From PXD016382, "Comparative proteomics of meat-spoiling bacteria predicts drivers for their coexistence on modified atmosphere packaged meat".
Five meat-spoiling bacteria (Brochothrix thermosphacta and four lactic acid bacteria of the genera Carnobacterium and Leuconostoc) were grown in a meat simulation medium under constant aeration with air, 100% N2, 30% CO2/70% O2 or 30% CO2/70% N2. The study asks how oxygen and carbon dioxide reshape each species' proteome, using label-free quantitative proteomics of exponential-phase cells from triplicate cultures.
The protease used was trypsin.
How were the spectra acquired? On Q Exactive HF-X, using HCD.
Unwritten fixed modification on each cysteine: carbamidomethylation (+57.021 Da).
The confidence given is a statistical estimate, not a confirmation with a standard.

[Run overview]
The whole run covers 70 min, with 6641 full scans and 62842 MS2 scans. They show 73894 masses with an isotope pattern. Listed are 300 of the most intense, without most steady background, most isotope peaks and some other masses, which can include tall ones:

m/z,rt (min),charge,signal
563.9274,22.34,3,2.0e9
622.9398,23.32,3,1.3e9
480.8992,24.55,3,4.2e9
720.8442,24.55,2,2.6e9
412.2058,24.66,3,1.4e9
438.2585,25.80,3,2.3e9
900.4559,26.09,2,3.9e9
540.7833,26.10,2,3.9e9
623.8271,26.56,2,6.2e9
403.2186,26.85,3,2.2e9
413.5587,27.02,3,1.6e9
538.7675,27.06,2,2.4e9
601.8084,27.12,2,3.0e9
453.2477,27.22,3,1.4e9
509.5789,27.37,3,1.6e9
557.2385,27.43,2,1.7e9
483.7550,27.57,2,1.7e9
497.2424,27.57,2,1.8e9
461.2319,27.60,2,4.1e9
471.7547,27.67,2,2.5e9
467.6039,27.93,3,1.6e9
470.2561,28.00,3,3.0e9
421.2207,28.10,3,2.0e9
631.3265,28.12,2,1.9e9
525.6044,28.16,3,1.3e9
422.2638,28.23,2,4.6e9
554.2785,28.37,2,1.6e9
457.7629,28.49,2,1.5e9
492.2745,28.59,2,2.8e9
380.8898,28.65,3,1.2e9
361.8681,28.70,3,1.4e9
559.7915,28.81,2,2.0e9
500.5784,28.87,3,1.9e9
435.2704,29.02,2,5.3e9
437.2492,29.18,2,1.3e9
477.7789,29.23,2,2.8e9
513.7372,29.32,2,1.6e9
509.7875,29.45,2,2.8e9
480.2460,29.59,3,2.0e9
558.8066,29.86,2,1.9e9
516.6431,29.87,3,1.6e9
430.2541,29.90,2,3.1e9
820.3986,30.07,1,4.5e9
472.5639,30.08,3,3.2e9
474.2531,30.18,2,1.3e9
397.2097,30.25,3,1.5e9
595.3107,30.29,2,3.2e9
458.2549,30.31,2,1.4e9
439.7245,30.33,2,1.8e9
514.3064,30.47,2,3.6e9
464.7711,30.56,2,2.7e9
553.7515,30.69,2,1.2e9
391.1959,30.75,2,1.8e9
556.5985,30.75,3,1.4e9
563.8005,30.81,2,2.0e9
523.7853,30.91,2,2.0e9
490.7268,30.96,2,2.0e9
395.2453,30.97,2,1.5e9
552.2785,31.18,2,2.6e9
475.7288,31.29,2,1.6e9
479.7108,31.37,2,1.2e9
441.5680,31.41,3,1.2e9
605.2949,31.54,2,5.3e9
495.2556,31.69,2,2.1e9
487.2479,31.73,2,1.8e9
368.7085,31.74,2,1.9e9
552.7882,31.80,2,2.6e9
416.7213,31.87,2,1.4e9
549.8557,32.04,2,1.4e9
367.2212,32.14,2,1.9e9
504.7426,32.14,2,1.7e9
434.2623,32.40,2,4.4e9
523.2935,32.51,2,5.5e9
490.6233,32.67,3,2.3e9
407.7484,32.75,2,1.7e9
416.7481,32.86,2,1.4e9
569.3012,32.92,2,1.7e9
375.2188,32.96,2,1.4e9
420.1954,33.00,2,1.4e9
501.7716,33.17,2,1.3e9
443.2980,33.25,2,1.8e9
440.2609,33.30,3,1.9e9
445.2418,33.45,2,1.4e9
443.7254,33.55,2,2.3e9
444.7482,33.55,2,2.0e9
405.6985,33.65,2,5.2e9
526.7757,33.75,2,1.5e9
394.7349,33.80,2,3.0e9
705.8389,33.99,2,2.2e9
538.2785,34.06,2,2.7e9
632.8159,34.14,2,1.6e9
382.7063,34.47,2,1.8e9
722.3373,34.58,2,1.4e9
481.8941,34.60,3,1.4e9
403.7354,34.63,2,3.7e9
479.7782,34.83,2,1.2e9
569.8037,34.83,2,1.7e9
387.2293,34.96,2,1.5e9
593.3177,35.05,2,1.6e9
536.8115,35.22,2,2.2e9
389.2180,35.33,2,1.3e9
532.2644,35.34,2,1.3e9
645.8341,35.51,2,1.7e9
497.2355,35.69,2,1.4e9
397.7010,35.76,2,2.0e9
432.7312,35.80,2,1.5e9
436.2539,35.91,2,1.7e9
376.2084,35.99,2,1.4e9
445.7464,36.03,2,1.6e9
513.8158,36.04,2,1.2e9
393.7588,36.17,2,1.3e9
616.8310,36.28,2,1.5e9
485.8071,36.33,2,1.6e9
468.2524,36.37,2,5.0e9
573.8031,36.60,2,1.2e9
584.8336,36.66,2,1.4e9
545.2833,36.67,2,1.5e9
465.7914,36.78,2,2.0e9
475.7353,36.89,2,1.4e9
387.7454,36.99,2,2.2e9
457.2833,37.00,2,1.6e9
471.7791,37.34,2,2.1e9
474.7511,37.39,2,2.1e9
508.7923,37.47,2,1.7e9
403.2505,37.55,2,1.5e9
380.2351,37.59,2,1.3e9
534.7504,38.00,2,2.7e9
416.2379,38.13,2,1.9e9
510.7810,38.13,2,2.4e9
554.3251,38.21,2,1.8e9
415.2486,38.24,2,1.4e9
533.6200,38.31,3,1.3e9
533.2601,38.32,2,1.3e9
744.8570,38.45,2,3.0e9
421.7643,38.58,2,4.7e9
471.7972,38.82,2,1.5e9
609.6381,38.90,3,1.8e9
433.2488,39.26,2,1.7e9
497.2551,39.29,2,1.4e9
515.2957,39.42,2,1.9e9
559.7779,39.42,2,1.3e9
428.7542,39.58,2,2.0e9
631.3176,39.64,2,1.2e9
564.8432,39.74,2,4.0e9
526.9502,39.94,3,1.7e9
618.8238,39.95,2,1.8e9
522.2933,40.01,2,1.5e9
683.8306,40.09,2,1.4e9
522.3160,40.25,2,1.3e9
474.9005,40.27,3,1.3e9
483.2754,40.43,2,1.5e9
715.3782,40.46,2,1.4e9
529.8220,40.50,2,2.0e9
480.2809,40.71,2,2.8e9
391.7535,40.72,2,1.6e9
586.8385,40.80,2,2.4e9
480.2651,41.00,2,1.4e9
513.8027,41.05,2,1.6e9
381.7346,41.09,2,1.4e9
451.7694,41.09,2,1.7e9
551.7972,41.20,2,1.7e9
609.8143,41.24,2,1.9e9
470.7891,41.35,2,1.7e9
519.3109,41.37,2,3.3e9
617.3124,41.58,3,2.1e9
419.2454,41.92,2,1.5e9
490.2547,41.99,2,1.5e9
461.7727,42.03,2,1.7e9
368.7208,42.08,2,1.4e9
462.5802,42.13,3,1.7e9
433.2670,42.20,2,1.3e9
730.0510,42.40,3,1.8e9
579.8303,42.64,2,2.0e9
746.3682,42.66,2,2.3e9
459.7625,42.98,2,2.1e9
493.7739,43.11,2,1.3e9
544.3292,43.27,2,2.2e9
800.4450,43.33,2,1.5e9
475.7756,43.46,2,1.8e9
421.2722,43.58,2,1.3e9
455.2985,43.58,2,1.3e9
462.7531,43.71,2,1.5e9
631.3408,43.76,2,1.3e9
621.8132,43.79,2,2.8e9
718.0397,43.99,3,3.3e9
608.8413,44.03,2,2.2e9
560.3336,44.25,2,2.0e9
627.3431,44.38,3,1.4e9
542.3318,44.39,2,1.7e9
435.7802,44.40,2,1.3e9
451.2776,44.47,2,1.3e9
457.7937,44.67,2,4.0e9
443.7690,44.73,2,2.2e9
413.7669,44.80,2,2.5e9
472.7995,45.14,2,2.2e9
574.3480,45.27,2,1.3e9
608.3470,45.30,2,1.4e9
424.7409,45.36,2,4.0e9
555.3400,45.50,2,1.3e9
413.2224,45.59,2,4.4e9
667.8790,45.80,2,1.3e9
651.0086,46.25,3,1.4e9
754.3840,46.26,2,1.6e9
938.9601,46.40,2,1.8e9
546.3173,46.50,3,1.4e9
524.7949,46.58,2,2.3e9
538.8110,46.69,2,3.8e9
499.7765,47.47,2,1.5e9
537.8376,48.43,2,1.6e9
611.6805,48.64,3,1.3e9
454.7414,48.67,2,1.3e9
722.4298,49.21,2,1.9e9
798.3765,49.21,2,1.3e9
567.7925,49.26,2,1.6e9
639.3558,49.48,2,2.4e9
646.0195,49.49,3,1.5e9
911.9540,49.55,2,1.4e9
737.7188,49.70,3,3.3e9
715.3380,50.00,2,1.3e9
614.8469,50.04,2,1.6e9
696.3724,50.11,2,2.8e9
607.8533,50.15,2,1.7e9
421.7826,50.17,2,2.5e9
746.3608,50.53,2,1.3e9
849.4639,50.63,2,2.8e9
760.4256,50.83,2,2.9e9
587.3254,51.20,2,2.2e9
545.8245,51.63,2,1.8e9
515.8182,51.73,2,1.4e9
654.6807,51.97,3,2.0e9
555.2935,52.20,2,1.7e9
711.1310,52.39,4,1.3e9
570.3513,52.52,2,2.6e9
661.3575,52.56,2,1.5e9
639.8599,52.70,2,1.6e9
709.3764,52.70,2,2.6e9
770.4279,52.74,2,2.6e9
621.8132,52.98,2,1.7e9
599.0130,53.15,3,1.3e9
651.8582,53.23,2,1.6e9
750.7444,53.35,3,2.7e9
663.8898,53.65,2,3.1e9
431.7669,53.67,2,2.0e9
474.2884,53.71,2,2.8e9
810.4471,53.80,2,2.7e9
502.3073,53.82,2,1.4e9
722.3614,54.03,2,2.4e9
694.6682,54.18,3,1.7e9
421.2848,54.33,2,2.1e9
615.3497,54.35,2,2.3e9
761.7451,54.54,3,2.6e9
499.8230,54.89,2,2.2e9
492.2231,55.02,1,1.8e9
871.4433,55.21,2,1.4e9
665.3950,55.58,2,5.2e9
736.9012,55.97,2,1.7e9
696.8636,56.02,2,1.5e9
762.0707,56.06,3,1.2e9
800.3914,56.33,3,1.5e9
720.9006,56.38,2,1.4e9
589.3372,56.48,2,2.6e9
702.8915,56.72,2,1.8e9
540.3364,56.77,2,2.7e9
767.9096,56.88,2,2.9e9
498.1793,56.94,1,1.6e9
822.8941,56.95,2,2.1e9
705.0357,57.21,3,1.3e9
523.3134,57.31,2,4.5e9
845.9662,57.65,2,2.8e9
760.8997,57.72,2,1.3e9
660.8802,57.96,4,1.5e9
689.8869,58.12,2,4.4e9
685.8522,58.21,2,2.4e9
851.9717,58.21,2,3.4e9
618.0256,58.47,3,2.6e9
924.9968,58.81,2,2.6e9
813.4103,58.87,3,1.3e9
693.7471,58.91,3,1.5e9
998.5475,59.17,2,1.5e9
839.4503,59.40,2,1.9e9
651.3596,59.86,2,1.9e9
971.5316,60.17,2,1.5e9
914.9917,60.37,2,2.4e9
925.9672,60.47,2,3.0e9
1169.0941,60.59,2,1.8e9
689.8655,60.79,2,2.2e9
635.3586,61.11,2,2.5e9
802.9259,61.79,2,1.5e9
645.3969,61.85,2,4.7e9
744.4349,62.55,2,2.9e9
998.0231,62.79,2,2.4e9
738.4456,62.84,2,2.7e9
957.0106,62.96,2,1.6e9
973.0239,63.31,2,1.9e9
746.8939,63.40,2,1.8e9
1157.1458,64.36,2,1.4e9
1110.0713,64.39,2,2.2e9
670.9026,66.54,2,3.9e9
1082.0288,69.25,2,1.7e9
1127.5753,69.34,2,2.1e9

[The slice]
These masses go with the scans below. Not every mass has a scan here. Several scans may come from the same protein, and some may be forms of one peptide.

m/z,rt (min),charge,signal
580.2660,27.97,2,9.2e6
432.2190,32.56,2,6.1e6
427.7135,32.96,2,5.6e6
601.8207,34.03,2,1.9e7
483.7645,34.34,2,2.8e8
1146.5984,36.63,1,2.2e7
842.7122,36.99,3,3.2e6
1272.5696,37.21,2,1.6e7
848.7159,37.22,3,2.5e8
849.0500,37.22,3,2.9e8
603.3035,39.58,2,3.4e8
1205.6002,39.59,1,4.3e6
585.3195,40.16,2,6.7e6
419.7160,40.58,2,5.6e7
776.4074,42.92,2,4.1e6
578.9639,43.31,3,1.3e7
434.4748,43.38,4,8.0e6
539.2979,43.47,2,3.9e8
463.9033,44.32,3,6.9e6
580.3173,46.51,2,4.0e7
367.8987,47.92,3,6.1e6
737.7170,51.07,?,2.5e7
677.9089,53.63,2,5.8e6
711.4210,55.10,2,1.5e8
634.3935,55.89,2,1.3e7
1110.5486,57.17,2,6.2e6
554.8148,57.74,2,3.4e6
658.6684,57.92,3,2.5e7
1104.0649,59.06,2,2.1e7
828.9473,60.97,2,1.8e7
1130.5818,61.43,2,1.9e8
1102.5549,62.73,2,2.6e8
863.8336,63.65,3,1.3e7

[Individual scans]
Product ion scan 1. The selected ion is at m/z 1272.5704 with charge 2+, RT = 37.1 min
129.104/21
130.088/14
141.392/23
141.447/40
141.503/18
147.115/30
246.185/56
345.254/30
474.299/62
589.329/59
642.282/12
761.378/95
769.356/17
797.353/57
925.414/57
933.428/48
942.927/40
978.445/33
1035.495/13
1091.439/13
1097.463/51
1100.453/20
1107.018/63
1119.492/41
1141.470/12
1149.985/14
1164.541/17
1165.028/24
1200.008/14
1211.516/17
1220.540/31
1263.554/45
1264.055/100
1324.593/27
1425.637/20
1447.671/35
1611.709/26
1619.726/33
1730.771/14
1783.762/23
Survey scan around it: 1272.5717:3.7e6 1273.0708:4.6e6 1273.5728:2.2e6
Fragment annotation:
147.115,y1 +K
246.185,y2 +V
345.254,y3 +V
474.299,y4 +E
589.329,y5 +D
761.378,y7 +GD
933.428,y9 +GD
1119.492,y11 +GE
1220.540,y12 +T
1447.671,y14 +NL
1619.726,y16 +GD
942.927,y18²⁺ +HQ
978.445,y19²⁺ +A
1107.018,y22²⁺ +GSI
1164.541,y23²⁺ +D
797.353,b8
925.414,b9 +Q
1097.463,b11 +GD
1211.516,b12 +N
1324.593,b13 +L
1425.637,b14 +T
1611.709,b16 +GE
1783.762,b18 +GD
1100.453,b22²⁺
1149.985,b23²⁺ +V
129.104,y1-H2O
130.088,y1-NH3
1730.771,y17-NH3
642.282,b7-H2O
1091.439,b22-H2O²⁺
1141.470,b23-NH3²⁺
769.356,a8
1263.554,prec-H2O²⁺
1264.055,prec-NH3²⁺
Candidate: SEDGSIAHQGDNLTGEGDGDDEVVK
Reliability: 99%
Protein: TerD family protein (RAK27_13145, A0AAW9JVI9)

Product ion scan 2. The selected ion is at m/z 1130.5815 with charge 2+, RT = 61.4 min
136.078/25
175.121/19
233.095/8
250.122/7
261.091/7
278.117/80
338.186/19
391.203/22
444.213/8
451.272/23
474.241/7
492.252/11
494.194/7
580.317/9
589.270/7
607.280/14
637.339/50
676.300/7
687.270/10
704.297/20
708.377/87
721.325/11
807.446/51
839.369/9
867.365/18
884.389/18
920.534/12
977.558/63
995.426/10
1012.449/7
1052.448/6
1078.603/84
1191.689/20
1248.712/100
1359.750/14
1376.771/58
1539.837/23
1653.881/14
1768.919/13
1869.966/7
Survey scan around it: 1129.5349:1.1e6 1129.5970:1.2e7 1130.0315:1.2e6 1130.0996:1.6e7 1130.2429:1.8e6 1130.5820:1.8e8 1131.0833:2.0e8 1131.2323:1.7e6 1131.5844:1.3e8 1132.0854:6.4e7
Fragment annotation:
175.121,y1 +R
338.186,y2 +Y
451.272,y3 +L
580.317,y4 +E
637.339,y5 +G
708.377,y6 +A
807.446,y7 +V
920.534,y8 +L
977.558,y9 +G
1078.603,y10 +T
1191.689,y11 +L
1248.712,y12 +G
1376.771,y13 +Q
1539.837,y14 +Y
1653.881,y15 +N
1768.919,y16 +D
1869.966,y17 +T
278.117,b2 +YN
391.203,b3 +L
492.252,b4 +T
607.280,b5 +D
721.325,b6 +N
884.389,b7 +Y
1012.449,b8 +Q
1359.750,y13-NH3
261.091,b2-NH3
474.241,b4-H2O
589.270,b5-H2O
704.297,b6-NH3
867.365,b7-NH3
995.426,b8-NH3
1052.448,b9-NH3
250.122,a2
444.213,int NLTD
494.194,int TDNY
136.078,immonium Y
Candidate: YNLTDNYQGLTGLVAGELYR
Reliability: 99%
Protein: TerD family protein (RAK27_13145, A0AAW9JVI9)

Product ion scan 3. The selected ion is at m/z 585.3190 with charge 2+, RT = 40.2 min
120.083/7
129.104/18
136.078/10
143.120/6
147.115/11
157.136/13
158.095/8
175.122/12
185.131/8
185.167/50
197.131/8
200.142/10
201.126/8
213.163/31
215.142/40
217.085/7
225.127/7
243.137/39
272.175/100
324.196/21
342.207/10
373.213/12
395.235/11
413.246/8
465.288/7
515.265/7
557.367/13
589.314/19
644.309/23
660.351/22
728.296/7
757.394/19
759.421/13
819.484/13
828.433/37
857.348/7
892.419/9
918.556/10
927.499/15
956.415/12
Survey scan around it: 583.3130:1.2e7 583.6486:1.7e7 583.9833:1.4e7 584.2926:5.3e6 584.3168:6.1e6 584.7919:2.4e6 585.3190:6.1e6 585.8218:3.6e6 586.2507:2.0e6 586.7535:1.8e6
Fragment annotation:
175.122,y1 +R
272.175,y2 +P
515.265,y4 +QD
644.309,y5 +E
757.394,y6 +I
828.433,y7 +A
927.499,y8 +V
243.137,b2 +EL
342.207,b3 +V
413.246,b4 +A
158.095,y1-NH3
225.127,b2-H2O
324.196,b3-H2O
395.235,b4-H2O
215.142,a2
157.136,int AI-CO
185.131,int AI
185.167,int LV-CO
213.163,int LV
Candidate: ELVAIEQDPR
Reliability: 99%
Protein: MerR family transcriptional regulator (RAK27_08465, A0AAW9K3A0)

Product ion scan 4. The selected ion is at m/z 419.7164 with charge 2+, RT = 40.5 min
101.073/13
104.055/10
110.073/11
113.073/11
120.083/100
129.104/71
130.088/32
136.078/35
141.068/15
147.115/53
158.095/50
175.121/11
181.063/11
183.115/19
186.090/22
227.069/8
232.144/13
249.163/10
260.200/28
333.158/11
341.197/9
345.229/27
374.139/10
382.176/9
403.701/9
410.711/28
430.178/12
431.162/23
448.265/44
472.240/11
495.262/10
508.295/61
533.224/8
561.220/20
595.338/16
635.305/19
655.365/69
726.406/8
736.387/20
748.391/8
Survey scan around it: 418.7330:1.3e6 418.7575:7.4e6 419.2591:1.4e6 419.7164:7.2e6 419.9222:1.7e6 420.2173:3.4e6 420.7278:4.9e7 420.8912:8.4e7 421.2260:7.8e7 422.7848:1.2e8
Fragment annotation:
147.115,y1 +K
260.200,y2 +I
448.265,y4 +GM
595.338,y5 +F
130.088,y1-NH3
227.069,b2-NH3
374.139,b3-NH3
430.178,b4-H2O
431.162,b4-NH3
561.220,b5-H2O
101.073,a1
410.711,prec-H2O²⁺
104.055,immonium M
120.083,immonium F
Candidate: QDFGMIK
Reliability: 98%
Protein: TerD family protein (RAK27_13145, A0AAW9JVI9)

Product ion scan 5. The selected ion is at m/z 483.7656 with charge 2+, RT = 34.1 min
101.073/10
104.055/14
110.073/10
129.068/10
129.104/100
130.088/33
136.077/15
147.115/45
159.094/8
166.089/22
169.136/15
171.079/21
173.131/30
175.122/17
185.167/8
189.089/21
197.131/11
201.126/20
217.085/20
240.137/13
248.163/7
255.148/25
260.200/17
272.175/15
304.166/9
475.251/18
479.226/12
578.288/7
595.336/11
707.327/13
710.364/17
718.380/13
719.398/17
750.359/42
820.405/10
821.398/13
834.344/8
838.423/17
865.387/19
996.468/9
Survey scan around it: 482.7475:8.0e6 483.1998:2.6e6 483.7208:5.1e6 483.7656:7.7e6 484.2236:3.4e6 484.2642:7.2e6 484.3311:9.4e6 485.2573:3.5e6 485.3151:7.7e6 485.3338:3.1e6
Compared with scan 4, this peptide measures about 128.10 Da heavier. Recurring here: that scan's y1, y2 and y5.
Fragment annotation:
147.115,y1 +K
260.200,y2 +I
595.336,y5 +FGM
710.364,y6 +D
838.423,y7 +Q
707.327,b6
129.104,y1-H2O
130.088,y1-NH3
821.398,y7-NH3
240.137,b2-NH3
475.251,prec-NH3²⁺
101.073,immonium Q
104.055,immonium M
Candidate: KQDFGMIK
Reliability: 99%
Protein: TerD family protein (RAK27_13145, A0AAW9JVI9)

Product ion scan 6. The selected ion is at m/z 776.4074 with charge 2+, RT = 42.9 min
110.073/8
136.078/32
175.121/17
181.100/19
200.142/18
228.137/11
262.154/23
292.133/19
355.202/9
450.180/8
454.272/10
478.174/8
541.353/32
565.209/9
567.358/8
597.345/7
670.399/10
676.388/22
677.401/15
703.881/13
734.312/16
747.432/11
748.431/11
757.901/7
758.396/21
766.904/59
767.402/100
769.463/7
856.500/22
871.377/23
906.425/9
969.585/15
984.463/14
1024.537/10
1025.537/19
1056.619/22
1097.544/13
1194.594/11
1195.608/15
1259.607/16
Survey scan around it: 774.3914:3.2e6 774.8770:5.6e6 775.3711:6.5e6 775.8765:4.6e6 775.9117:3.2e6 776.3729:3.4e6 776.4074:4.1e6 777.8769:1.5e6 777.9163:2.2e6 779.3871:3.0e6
Fragment annotation:
175.121,y1 +R
262.154,y2 +S
734.312,y7
871.377,y8 +H
984.463,y9 +L
1097.544,y10 +L
703.881,y13²⁺ +PLV
355.202,b4
454.272,b5 +V
567.358,b6 +L
766.904,prec-H2O²⁺
767.402,prec-NH3²⁺
110.073,immonium H
Candidate: GSPLVLLHGNGEDSR with an M+1 precursor
Reliability: 99%
Protein: Alpha/beta hydrolase (RAK27_06910, A0AAW9JP28)

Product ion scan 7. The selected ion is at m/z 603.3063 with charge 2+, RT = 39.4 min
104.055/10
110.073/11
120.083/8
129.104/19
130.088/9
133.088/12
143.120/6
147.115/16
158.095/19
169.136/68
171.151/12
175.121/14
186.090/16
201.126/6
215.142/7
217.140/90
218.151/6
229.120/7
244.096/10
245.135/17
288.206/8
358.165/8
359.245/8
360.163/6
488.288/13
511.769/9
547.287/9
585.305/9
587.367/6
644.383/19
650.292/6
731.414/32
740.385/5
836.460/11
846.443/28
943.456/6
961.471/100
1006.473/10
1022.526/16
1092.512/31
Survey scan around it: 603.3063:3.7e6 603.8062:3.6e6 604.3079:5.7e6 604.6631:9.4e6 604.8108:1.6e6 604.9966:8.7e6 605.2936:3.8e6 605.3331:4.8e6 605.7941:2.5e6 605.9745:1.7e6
Fragment annotation:
175.121,y1 +R
359.245,y3 +IA
488.288,y4 +E
644.383,y6 +GV
731.414,y7 +S
846.443,y8 +D
961.471,y9 +D
1092.512,y10 +M
245.135,b2 +IM
360.163,b3 +D
158.095,y1-NH3
943.456,y9-H2O
217.140,a2
201.126,int VE-CO
229.120,int VE
104.055,immonium M
Candidate: IMDDSGVEIAR
Reliability: 99%
Protein: TerD family protein (RAK27_13145, A0AAW9JVI9)

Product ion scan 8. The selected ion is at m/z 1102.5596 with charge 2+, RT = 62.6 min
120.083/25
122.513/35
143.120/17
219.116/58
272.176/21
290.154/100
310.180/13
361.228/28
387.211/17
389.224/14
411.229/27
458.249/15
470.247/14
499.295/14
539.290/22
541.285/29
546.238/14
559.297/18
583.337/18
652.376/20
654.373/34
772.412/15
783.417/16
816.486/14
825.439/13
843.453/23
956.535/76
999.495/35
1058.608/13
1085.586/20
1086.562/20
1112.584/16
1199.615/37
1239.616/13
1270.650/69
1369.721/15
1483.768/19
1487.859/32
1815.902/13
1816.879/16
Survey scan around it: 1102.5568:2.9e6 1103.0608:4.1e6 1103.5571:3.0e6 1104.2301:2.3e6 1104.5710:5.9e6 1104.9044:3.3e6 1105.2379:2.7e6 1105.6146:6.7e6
Fragment annotation:
310.180,y2 +YK
411.229,y3 +T
539.290,y4 +Q
652.376,y5 +L
783.417,y6 +M
999.495,y8 +SE
1112.584,y9 +L
1199.615,y10 +S
1270.650,y11 +A
1369.721,y12 +V
1483.768,y13 +N
1815.902,y17
219.116,b2 +FA
290.154,b3 +A
389.224,b4 +V
361.228,a4
120.083,immonium F
Candidate: FAAVGSGMNVASLSEMLQTYK
Reliability: 99%
Protein: TerD family protein (RAK27_13145, A0AAW9JVI9)

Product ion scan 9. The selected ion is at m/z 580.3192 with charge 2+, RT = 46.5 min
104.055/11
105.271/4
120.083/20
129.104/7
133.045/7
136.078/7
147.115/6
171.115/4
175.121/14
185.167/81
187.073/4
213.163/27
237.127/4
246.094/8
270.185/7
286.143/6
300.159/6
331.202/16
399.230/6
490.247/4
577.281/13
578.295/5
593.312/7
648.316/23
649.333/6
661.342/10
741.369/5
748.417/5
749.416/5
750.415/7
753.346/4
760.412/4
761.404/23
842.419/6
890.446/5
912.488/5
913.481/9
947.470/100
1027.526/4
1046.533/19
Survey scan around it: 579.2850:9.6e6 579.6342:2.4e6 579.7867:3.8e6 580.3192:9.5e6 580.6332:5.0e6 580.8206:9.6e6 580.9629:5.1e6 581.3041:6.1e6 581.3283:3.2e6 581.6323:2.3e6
Fragment annotation:
175.121,y1 +R
490.247,y3 +WE
577.281,y4 +S
648.316,y5 +A
761.404,y6 +L
890.446,y7 +E
947.470,y8 +G
1046.533,y9 +V
213.163,b2 +IV
270.185,b3 +G
399.230,b4 +E
185.167,a2
187.073,int GE
286.143,int VGE
300.159,int GEL
Candidate: IVGELASWER
Reliability: 99%
Protein: NAD(+)--rifampin ADP-ribosyltransferase (arr, A0AAW9K1A3)
Likely co-fragmented peptide: EHIGGVCLNVGCIPSK (3+), giving y1 147.115, y3 331.202, b6 593.312, y6 661.342, b7 753.346, y7 760.412

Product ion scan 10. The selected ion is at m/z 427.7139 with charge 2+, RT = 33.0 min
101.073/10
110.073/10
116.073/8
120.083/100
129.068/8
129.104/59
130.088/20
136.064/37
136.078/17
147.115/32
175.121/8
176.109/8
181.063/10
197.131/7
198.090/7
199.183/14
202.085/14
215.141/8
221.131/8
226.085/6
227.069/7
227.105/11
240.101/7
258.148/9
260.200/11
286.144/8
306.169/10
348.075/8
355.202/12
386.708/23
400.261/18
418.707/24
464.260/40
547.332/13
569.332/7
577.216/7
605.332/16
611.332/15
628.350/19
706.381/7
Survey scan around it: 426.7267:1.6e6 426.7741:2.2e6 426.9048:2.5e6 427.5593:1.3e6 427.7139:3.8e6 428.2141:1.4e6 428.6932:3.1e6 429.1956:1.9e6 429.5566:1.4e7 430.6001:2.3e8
Against scan 4, the neutral mass is about 16.00 Da heavier. Shared peaks include scan 4's y1 and y2. Moved by the same mass: scan 4's y4 to 464.260, y5 to 611.332.
Fragment annotation:
147.115,y1 +K
260.200,y2 +I
464.260,y4 +GM(+15.99)
611.332,y5 +F
306.169,y5²⁺
129.104,y1-H2O
130.088,y1-NH3
400.261,y4-CH4SO
547.332,y5-CH4SO
226.085,b2-H2O
227.069,b2-NH3
577.216,b5-H2O
101.073,a1
418.707,prec-H2O²⁺
120.083,immonium F
Candidate: QDFGM(+15.99)IK
Reliability: 99%
Protein: TerD family protein (RAK27_13145, A0AAW9JVI9)

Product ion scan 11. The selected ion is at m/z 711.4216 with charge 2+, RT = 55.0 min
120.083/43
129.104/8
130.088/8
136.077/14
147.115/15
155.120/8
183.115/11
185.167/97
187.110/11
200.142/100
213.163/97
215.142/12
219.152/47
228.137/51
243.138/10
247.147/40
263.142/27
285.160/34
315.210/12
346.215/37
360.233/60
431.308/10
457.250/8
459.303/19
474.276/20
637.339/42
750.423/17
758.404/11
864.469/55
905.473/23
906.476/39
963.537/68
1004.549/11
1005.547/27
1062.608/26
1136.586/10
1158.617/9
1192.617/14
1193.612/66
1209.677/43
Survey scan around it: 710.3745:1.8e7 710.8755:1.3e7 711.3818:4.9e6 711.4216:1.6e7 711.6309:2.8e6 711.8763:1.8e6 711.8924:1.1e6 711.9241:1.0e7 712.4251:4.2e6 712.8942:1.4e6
Fragment annotation:
147.115,y1 +K
346.215,y3 +AQ
474.276,y4 +Q
637.339,y5 +Y
750.423,y6 +I
864.469,y7 +N
963.537,y8 +V
1062.608,y9 +V
1209.677,y10 +F
213.163,b2 +IV
360.233,b3 +F
459.303,b4 +V
129.104,y1-H2O
130.088,y1-NH3
457.250,y4-NH3
185.167,a2
431.308,a4
200.142,int NI-CO
219.152,int VF-CO
228.137,int NI
247.147,int VF
120.083,immonium F
136.077,immonium Y
Candidate: IVFVVNIYQAQK
Reliability: 99%
Protein: TerD family protein (RAK27_13145, A0AAW9JVI9)

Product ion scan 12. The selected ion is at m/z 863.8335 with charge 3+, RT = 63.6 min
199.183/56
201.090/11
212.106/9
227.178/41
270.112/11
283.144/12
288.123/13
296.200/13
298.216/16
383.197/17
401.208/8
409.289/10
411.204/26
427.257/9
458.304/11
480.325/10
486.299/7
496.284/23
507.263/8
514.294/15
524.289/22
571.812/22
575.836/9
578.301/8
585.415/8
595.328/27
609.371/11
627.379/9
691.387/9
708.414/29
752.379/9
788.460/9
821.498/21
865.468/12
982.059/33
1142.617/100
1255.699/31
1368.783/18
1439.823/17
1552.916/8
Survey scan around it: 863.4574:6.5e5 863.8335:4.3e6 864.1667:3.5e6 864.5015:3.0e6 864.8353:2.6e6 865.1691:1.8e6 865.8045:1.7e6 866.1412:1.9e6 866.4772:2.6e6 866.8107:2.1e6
Fragment annotation:
788.460,y6
1142.617,y10
571.812,y10²⁺
1255.699,y11 +I
1368.783,y12 +I
1439.823,y13 +A
1552.916,y14 +L
982.059,y18²⁺
227.178,b2 +LI
298.216,b3 +A
427.257,b4 +E
514.294,b5 +S
627.379,b6 +I
496.284,b5-H2O
609.371,b6-H2O
199.183,a2
486.299,a5
201.090,int AE
212.106,int PN
270.112,int AES-H2O
283.144,int PNA
288.123,int AES
401.208,int IAES
411.204,int PNAQ
524.289,int PNAQL
595.328,int PNAQLA
Candidate: LIAESIPNAQLAIIPAADHFLIMK
Reliability: 90%
Protein: Alpha/beta hydrolase (RAK27_06910, A0AAW9JP28)

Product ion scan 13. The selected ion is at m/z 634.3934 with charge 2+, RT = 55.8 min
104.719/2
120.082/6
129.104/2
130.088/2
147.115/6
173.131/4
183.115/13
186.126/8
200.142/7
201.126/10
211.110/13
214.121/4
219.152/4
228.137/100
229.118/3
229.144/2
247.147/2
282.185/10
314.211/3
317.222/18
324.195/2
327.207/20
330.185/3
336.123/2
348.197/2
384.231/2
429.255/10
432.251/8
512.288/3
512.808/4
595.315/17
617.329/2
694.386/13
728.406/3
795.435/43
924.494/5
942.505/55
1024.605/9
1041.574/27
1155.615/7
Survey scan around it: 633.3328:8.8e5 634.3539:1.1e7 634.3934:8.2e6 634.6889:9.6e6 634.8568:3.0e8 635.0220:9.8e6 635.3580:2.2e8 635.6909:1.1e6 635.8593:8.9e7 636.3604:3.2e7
Fragment annotation:
147.115,y1 +K
728.406,y7
201.126,b2 +SL
314.211,b3 +I
129.104,y1-H2O
130.088,y1-NH3
183.115,b2-H2O
173.131,a2
Candidate: SLILIGANLEPK
Reliability: 90%
Protein: Alpha/beta hydrolase (RAK27_06910, A0AAW9JP28)

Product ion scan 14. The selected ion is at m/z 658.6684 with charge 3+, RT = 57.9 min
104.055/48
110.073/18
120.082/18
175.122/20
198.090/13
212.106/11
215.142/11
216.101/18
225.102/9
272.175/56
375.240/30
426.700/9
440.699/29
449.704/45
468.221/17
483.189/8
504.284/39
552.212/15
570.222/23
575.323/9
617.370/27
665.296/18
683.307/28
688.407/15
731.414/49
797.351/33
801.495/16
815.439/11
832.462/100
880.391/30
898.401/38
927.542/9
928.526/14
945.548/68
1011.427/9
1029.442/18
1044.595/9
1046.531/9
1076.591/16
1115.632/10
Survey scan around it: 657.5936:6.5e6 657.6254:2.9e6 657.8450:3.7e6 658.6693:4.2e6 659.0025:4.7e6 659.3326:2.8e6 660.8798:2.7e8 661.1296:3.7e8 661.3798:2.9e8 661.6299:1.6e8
Fragment annotation:
175.122,y1 +R
375.240,y3 +SL
504.284,y4 +E
617.370,y5 +L
731.414,y6 +N
832.462,y7 +T
945.548,y8 +L
1076.591,y9 +M
225.102,b2 +HS
483.189,b4 +EE
570.222,b5 +S
683.307,b6 +I
797.351,b7 +N
898.401,b8 +T
449.704,b8²⁺
1029.442,b9 +M
815.439,y7-NH3
927.542,y8-H2O
928.526,y8-NH3
552.212,b5-H2O
665.296,b6-H2O
880.391,b8-H2O
440.699,b8-H2O²⁺
1011.427,b9-H2O
198.090,int NT-H2O
215.142,int LT
216.101,int NT
104.055,immonium M
110.073,immonium H
Candidate: HSEESINTMLTNLESLR
Reliability: 99%
Protein: NAD(+)--rifampin ADP-ribosyltransferase (arr, A0AAW9K1A3)

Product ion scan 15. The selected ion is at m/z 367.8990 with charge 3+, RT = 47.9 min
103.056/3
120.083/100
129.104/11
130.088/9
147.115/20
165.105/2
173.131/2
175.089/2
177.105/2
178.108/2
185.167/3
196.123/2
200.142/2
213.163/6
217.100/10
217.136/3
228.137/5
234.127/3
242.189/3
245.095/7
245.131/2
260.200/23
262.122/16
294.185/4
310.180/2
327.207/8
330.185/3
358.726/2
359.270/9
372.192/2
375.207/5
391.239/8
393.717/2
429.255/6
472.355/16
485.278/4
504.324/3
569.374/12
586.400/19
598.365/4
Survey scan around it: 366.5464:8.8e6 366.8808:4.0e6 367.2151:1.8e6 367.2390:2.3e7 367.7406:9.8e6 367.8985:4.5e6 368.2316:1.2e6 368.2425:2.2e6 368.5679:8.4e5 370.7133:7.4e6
Fragment annotation:
147.115,y1 +K
294.185,y2 +F
391.239,y3 +P
196.123,y3²⁺
504.324,y4 +L
372.192,b3 +KQD
485.278,b4 +L
598.365,b5 +I
129.104,y1-H2O
130.088,y1-NH3
217.136,int PF-CO
245.131,int PF
120.083,immonium F
Candidate: KQDLILPFK
Reliability: 60%
Close rivals: KQIIDLMLK (confidence 25%)
The fragments do not clearly separate these candidates.
Protein: DNA-directed RNA polymerase subunit beta' (rpoC, A0AAW9JXY1), if the peptide is right

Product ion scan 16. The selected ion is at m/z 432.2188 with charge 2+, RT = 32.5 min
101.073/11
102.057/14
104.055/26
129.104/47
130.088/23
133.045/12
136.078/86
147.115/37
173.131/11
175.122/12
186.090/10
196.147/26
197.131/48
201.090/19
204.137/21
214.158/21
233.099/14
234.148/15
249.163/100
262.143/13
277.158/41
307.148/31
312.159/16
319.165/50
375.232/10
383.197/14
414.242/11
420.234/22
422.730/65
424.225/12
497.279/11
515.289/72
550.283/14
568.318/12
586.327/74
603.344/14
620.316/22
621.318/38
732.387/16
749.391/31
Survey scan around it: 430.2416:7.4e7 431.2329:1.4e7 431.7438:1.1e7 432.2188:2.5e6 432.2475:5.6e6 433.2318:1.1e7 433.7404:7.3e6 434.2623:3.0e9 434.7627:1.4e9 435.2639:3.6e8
Fragment annotation:
147.115,y1 +K
262.143,y2 +D
603.344,y5 +EVL
732.387,y6 +E
130.088,y1-NH3
233.099,a2
104.055,immonium M
Candidate: MEEVLDK
Reliability: 65%
Protein: NAD(+)--rifampin ADP-ribosyltransferase (arr, A0AAW9K1A3), if the peptide is right

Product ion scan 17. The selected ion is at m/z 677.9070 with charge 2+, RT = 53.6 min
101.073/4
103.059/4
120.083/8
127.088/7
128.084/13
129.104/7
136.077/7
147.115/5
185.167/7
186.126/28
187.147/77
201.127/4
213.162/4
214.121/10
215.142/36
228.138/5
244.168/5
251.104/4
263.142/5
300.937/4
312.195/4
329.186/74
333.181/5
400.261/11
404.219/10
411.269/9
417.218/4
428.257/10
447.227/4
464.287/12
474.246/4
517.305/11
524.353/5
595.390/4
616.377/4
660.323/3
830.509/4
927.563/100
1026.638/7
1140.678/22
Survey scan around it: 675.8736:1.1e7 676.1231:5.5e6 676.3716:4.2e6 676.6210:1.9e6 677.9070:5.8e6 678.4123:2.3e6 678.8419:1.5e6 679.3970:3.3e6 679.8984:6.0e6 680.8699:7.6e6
Fragment annotation:
147.115,y1 +K
333.181,y3 +GE
404.219,y4 +A
517.305,y5 +I
616.377,y6 +V
830.509,y8 +TL
927.563,y9 +P
464.287,y9²⁺
1026.638,y10 +V
1140.678,y11 +N
215.142,b2 +TI
329.186,b3 +N
428.257,b4 +V
129.104,y1-H2O
187.147,a2
400.261,a4
185.167,int LV-CO
186.126,int NV-CO
213.162,int LV
214.121,int NV
228.138,int IN
312.195,int PTL
524.353,int PTLVI
595.390,int PTLVIA
Candidate: TINVPTLVIAGEK
Reliability: 99%
Protein: Alpha/beta hydrolase (RAK27_06910, A0AAW9JP28)

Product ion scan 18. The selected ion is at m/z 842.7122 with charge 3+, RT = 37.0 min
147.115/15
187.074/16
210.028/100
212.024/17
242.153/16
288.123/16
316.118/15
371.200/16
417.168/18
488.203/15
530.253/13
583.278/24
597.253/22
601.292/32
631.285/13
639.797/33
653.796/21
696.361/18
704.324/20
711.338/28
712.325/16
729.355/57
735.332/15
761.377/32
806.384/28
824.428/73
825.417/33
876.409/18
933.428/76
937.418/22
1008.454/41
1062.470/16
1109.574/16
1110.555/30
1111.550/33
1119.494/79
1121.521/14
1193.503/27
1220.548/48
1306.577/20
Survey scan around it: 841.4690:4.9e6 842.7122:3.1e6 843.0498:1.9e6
Fragment annotation:
147.115,y1 +K
761.377,y7
876.409,y8 +D
933.428,y9 +G
1062.470,y10 +E
1119.494,y11 +G
1220.548,y12 +T
1193.503,b12
597.253,b12²⁺
1306.577,b13 +L
653.796,b13²⁺
704.324,b14²⁺ +T
288.123,int TGE
Candidate: SED(-18.01)GSIAHQGDNLTGEGDGDDEVVK
Reliability: 10%
Close rivals: SEDGSIAHQGD(-18.01)NLTGEGDGDDEVVK (confidence 10%); SE(-18.01)DGSIAHQGDNLTGEGDGDDEVVK (confidence 5%); S(-18.01)EDGSIAHQGDNLTGEGDGDDEVVK (confidence 5%)
The fragments leave the site open.
Protein: TerD family protein (RAK27_13145, A0AAW9JVI9), if the peptide is right

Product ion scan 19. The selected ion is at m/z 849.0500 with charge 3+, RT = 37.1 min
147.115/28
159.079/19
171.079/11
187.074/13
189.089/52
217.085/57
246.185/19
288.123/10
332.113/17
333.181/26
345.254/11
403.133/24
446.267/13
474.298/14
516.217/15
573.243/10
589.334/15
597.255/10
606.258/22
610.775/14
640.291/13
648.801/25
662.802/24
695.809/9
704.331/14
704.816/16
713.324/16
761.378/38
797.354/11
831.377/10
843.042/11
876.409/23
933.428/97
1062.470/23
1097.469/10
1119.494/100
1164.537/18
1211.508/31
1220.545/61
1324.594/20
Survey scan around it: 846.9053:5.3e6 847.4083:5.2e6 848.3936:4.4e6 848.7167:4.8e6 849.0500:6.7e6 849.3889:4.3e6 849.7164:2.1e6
Fragment annotation:
147.115,y1 +K
246.185,y2 +V
345.254,y3 +V
474.298,y4 +E
761.378,y7 +GDD
876.409,y8 +D
933.428,y9 +G
1062.470,y10 +E
1119.494,y11 +G
1220.545,y12 +T
610.775,y12²⁺
1164.537,y23²⁺
217.085,b2 +SE
332.113,b3 +D
797.354,b8
1097.469,b11 +QGD
1211.508,b12 +N
606.258,b12²⁺
1324.594,b13 +L
662.802,b13²⁺
713.324,b14²⁺ +T
597.255,b12-H2O²⁺
704.816,b14-NH3²⁺
189.089,a2
843.042,prec-NH3³⁺
159.079,int TG
187.074,int GE
288.123,int TGE
Candidate: SEDGSIAHQGDNLTGEGDGDDEVVK with an M+1 precursor
Reliability: 99%
Protein: TerD family protein (RAK27_13145, A0AAW9JVI9)

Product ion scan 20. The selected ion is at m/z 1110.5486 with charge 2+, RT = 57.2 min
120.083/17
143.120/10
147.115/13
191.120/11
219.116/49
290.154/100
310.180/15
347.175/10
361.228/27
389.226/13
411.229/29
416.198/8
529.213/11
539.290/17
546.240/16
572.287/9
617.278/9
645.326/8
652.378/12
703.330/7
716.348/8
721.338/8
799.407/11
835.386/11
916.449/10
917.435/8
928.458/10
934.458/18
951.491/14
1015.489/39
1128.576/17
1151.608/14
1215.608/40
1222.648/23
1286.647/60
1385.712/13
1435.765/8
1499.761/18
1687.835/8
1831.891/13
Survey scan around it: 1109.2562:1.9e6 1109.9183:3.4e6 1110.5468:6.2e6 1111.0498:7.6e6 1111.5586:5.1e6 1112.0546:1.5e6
Relative to scan 8, the neutral mass is about 15.98 Da heavier. The peaks in common include scan 8's b2, b3, b4, y2, y3, y4 and y5. Shifted by that mass: that scan's y6 to 799.407, y8 to 1015.489, y9 to 1128.576, y10 to 1215.608, y11 to 1286.647.
Fragment annotation:
147.115,y1 +K
310.180,y2 +Y
411.229,y3 +T
539.290,y4 +Q
652.378,y5 +L
799.407,y6 +M(+15.99)
928.458,y7 +E
1015.489,y8 +S
1128.576,y9 +L
1215.608,y10 +S
1286.647,y11 +A
1385.712,y12 +V
1499.761,y13 +N
1687.835,y15 +GM
1831.891,y17 +GS
916.449,y17²⁺
219.116,b2 +FA
290.154,b3 +A
389.226,b4 +V
721.338,b8
835.386,b9 +N
934.458,b10 +V
951.491,y8-CH4SO
1151.608,y10-CH4SO
1222.648,y11-CH4SO
1435.765,y13-CH4SO
572.287,b7-H2O
703.330,b8-H2O
917.435,b10-NH3
191.120,a2
361.228,a4
416.198,int MNVA
120.083,immonium F
Candidate: FAAVGSGMNVASLSEM(+15.99)LQTYK
Reliability: 99%
Protein: TerD family protein (RAK27_13145, A0AAW9JVI9)

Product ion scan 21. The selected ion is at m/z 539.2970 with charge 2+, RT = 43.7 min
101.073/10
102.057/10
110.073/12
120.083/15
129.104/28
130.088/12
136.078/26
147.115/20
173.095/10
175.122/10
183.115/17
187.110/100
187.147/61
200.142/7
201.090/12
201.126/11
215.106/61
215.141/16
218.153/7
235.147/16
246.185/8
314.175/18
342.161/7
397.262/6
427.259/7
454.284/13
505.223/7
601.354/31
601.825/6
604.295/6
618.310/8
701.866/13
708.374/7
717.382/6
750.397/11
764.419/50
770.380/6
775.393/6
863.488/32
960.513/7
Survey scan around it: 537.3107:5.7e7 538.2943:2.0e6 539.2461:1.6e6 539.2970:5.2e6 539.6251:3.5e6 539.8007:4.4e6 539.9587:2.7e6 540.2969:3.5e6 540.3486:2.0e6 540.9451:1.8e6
Fragment annotation:
147.115,y1 +K
397.262,y3 +HL
454.284,y4 +G
601.354,y5 +F
764.419,y6 +Y
863.488,y7 +V
215.106,b2 +DV
314.175,b3 +V
129.104,y1-H2O
130.088,y1-NH3
187.110,a2
342.161,int FGH
505.223,int YFGH
110.073,immonium H
120.083,immonium F
136.078,immonium Y
Candidate: DVVYFGHLK
Reliability: 99%
Protein: TerD family protein (RAK27_13145, A0AAW9JVI9)

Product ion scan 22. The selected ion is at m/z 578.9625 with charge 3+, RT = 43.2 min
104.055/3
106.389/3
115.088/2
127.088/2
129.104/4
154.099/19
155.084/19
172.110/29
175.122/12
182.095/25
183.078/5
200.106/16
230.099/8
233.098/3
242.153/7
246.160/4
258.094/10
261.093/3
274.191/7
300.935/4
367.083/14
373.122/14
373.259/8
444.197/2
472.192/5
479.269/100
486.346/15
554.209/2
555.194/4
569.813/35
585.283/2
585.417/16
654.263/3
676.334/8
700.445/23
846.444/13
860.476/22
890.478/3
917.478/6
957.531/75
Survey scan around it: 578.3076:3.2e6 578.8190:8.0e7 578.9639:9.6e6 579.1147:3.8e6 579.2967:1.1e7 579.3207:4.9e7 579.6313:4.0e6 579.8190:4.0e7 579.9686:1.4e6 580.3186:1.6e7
Fragment annotation:
261.093,b2 +ME
233.098,a2
104.055,immonium M
Candidate: MEEVLDKGPFFHGTK
Reliability: 60%
Protein: NAD(+)--rifampin ADP-ribosyltransferase (arr, A0AAW9K1A3), if the peptide is right

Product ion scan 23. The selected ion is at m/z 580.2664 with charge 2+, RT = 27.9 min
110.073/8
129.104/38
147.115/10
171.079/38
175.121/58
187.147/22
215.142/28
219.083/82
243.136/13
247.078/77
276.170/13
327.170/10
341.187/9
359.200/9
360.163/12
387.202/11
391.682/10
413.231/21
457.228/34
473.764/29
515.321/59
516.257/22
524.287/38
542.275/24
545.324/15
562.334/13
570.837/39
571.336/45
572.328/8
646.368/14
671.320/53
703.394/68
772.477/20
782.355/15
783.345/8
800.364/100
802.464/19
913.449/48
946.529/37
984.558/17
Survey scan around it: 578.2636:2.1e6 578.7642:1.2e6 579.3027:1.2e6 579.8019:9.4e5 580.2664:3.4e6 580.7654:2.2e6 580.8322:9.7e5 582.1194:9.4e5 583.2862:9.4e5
Fragment annotation:
175.121,y1 +R
276.170,y2 +T
413.231,y3 +H
542.275,y4 +E
671.320,y5 +E
800.364,y6 +E
913.449,y7 +I
457.228,y7²⁺
247.078,b2 +DM
360.163,b3 +I
782.355,y6-H2O
391.682,y6-H2O²⁺
219.083,a2
215.142,int IE-CO
243.136,int IE
110.073,immonium H
Candidate: DMIEEEHTR
Reliability: 99%
Protein: Alpha/beta hydrolase (RAK27_06910, A0AAW9JP28)

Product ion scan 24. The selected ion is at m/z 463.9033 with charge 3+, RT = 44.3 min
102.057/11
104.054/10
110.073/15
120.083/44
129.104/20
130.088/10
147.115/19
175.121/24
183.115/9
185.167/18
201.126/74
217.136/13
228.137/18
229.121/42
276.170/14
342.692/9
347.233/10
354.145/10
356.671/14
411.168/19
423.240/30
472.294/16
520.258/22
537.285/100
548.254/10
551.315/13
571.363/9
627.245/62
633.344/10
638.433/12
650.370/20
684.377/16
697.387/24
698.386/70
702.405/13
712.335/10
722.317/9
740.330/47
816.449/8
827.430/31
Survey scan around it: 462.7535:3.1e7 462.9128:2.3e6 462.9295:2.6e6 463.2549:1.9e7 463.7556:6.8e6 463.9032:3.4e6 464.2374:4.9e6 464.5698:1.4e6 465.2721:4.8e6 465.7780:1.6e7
Fragment annotation:
175.121,y1 +R
276.170,y2 +T
423.240,y3 +F
537.285,y4 +N
650.370,y5 +L
354.145,b3 +SEH
411.168,b4 +G
627.245,b6 +TD
740.330,b7 +I
520.258,y4-NH3
633.344,y5-NH3
722.317,b7-H2O
712.335,a7
201.126,int DI-CO
228.137,int LN
229.121,int DI
102.057,immonium E
110.073,immonium H
120.083,immonium F
Candidate: SEHGTDILNFTR
Reliability: 99%
Protein: Alpha/beta hydrolase (RAK27_06910, A0AAW9JP28)

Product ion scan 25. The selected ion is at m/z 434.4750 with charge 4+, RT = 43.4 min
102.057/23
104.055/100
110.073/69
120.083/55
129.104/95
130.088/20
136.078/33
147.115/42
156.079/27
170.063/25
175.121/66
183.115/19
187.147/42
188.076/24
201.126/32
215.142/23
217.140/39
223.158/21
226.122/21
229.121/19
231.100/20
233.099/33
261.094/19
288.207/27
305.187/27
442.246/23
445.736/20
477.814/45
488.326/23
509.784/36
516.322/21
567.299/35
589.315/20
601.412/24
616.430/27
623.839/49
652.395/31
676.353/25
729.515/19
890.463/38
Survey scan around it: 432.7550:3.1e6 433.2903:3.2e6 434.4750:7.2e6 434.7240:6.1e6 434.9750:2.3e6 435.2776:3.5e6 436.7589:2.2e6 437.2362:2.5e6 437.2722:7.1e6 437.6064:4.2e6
Fragment annotation:
147.115,y1 +K
305.187,y3 +GT
442.246,y4 +H
589.315,y5 +F
890.463,y8 +GPF
445.736,y8²⁺
509.784,y9²⁺ +K
567.299,y10²⁺ +D
623.839,y11²⁺ +L
261.094,b2 +ME
129.104,y1-H2O
130.088,y1-NH3
233.099,a2
201.126,int EV-CO
229.121,int EV
102.057,immonium E
104.055,immonium M
110.073,immonium H
120.083,immonium F
Candidate: MEEVLDKGPFFHGTK
Reliability: 99%
Protein: NAD(+)--rifampin ADP-ribosyltransferase (arr, A0AAW9K1A3)

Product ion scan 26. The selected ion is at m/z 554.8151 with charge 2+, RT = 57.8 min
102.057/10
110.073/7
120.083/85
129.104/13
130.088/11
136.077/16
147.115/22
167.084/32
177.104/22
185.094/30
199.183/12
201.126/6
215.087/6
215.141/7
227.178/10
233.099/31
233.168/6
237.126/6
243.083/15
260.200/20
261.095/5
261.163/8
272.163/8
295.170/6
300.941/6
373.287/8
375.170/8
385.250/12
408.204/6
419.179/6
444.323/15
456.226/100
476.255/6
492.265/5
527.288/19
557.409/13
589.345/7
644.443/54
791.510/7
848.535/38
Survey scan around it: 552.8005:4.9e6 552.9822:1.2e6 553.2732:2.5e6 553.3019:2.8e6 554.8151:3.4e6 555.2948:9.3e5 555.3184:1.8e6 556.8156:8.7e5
Fragment annotation:
147.115,y1 +K
260.200,y2 +I
373.287,y3 +I
444.323,y4 +A
557.409,y5 +L
644.443,y6 +S
791.510,y7 +F
848.535,y8 +G
261.095,b2 +EM
129.104,y1-H2O
130.088,y1-NH3
243.083,b2-H2O
102.057,a1
233.099,a2
199.183,int II-CO
201.126,int SL
227.178,int II
272.163,int SLA
385.250,int SLAI
120.083,immonium F
Candidate: EMGFSLAIIK
Reliability: 99%
Protein: MerR family transcriptional regulator (RAK27_08465, A0AAW9K3A0)

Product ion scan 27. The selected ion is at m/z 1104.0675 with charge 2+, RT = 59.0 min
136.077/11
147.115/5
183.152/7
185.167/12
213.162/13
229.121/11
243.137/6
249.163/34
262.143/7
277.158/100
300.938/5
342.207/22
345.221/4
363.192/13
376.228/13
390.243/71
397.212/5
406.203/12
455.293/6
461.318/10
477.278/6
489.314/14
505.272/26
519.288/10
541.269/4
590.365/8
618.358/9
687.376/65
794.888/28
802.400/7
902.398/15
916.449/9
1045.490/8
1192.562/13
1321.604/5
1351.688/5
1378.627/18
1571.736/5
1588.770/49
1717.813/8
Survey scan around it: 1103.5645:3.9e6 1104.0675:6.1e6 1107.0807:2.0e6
Fragment annotation:
147.115,y1 +K
262.143,y2 +D
363.192,y3 +T
687.376,y6 +PNL
802.400,y7 +D
916.449,y8 +N
1045.490,y9 +E
1192.562,y10 +F
1321.604,y11 +E
1378.627,y12 +G
1588.770,y14 +PL
794.888,y14²⁺
1717.813,y15 +E
277.158,b2 +IY
390.243,b3 +L
489.314,b4 +V
618.358,b5 +E
1571.736,y14-NH3
249.163,a2
461.318,a4
590.365,a5
185.167,int LV-CO
213.162,int LV
229.121,int VE
342.207,int LVE
376.228,int YLV
397.212,int EPLG
505.272,int YLVE
541.269,int PNLTD
136.077,immonium Y
Candidate: IYLVEPLGEFENDPNLTDK with an M+1 precursor
Reliability: 99%
Protein: NAD(+)--rifampin ADP-ribosyltransferase (arr, A0AAW9K1A3)

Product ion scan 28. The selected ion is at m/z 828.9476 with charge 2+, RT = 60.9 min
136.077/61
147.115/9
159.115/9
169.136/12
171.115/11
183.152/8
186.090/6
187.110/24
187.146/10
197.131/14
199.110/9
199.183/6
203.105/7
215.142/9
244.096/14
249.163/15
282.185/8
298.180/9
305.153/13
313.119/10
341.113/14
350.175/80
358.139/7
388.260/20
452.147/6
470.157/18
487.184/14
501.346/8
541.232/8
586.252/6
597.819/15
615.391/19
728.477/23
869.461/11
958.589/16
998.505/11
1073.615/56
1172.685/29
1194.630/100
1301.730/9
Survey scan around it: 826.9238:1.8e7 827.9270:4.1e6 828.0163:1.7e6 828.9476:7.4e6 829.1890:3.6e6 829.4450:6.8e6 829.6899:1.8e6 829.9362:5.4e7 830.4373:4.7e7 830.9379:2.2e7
Fragment annotation:
869.461,y7
998.505,y8 +E
1194.630,y10 +PV
597.819,y10²⁺
187.110,b2 +SV
350.175,b3 +Y
159.115,a2
169.136,int PV-CO
197.131,int PV
136.077,immonium Y
Candidate: SVYIPVEGTEIFFR
Reliability: 90%
Protein: Alpha/beta hydrolase (RAK27_06910, A0AAW9JP28)

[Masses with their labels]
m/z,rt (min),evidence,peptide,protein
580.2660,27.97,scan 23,DMIEEEHTR,Alpha/beta hydrolase (A0AAW9JP28)
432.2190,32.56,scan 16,MEEVLDK (uncertain),"arr, if the peptide is right"
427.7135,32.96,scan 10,QDFGM(+15.99)IK,TerD family protein (A0AAW9JVI9)
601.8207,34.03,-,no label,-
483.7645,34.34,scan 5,KQDFGMIK,TerD family protein (A0AAW9JVI9)
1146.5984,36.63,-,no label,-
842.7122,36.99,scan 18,SED(-18.01)GSIAHQGDNLTGEGDGDDEVVK (only a guess),"TerD family protein (A0AAW9JVI9), if the peptide is right"
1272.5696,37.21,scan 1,SEDGSIAHQGDNLTGEGDGDDEVVK,TerD family protein (A0AAW9JVI9)
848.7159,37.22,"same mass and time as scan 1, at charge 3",SEDGSIAHQGDNLTGEGDGDDEVVK,TerD family protein (A0AAW9JVI9)
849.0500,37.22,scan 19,SEDGSIAHQGDNLTGEGDGDDEVVK with an M+1 precursor,TerD family protein (A0AAW9JVI9)
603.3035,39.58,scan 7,IMDDSGVEIAR,TerD family protein (A0AAW9JVI9)
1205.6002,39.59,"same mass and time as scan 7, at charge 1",IMDDSGVEIAR,TerD family protein (A0AAW9JVI9)
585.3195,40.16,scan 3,ELVAIEQDPR,MerR family transcriptional regulator (A0AAW9K3A0)
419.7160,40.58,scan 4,QDFGMIK,TerD family protein (A0AAW9JVI9)
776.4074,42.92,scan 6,GSPLVLLHGNGEDSR with an M+1 precursor,Alpha/beta hydrolase (A0AAW9JP28)
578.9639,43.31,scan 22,MEEVLDKGPFFHGTK (uncertain),"arr, if the peptide is right"
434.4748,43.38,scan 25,MEEVLDKGPFFHGTK,arr
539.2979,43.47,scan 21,DVVYFGHLK,TerD family protein (A0AAW9JVI9)
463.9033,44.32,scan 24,SEHGTDILNFTR,Alpha/beta hydrolase (A0AAW9JP28)
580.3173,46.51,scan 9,IVGELASWER,arr
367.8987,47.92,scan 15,KQDLILPFK (uncertain),"rpoC, if the peptide is right"
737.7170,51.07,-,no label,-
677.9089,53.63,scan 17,TINVPTLVIAGEK,Alpha/beta hydrolase (A0AAW9JP28)
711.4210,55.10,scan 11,IVFVVNIYQAQK,TerD family protein (A0AAW9JVI9)
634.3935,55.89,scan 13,SLILIGANLEPK,Alpha/beta hydrolase (A0AAW9JP28)
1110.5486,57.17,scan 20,FAAVGSGMNVASLSEM(+15.99)LQTYK,TerD family protein (A0AAW9JVI9)
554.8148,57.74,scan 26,EMGFSLAIIK,MerR family transcriptional regulator (A0AAW9K3A0)
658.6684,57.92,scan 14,HSEESINTMLTNLESLR,arr
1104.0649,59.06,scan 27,IYLVEPLGEFENDPNLTDK with an M+1 precursor,arr
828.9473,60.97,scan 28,SVYIPVEGTEIFFR,Alpha/beta hydrolase (A0AAW9JP28)
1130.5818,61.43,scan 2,YNLTDNYQGLTGLVAGELYR,TerD family protein (A0AAW9JVI9)
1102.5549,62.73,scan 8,FAAVGSGMNVASLSEMLQTYK,TerD family protein (A0AAW9JVI9)
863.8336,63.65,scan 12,LIAESIPNAQLAIIPAADHFLIMK,Alpha/beta hydrolase (A0AAW9JP28)

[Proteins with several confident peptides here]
- Scans 1, 2, 4, 5, 7, 8, 10, 11, 19, 20 and 21: 8 peptides of TerD family protein (RAK27_13145, A0AAW9JVI9). These scans cover residues 71-104, 117-128, 130-137, 143-173 and 180-200 of its 200 residues. Scan 18 may belong here too.
- Scans 3 and 26: 2 peptides of MerR family transcriptional regulator (RAK27_08465, A0AAW9K3A0). These scans cover residues 57-76 of its 276 residues.
- Scans 6, 12, 13, 17, 23, 24 and 28: 7 peptides of Alpha/beta hydrolase (RAK27_06910, A0AAW9JP28). These scans cover residues 3-16, 21-35, 61-72, 114-125 and 175-220 of its 245 residues.
- Scans 9, 14, 25 and 27: 4 peptides of NAD(+)--rifampin ADP-ribosyltransferase (arr, A0AAW9K1A3). These scans cover residues 1-15, 66-84 and 102-128 of its 137 residues. Scans 16 and 22 may belong here too.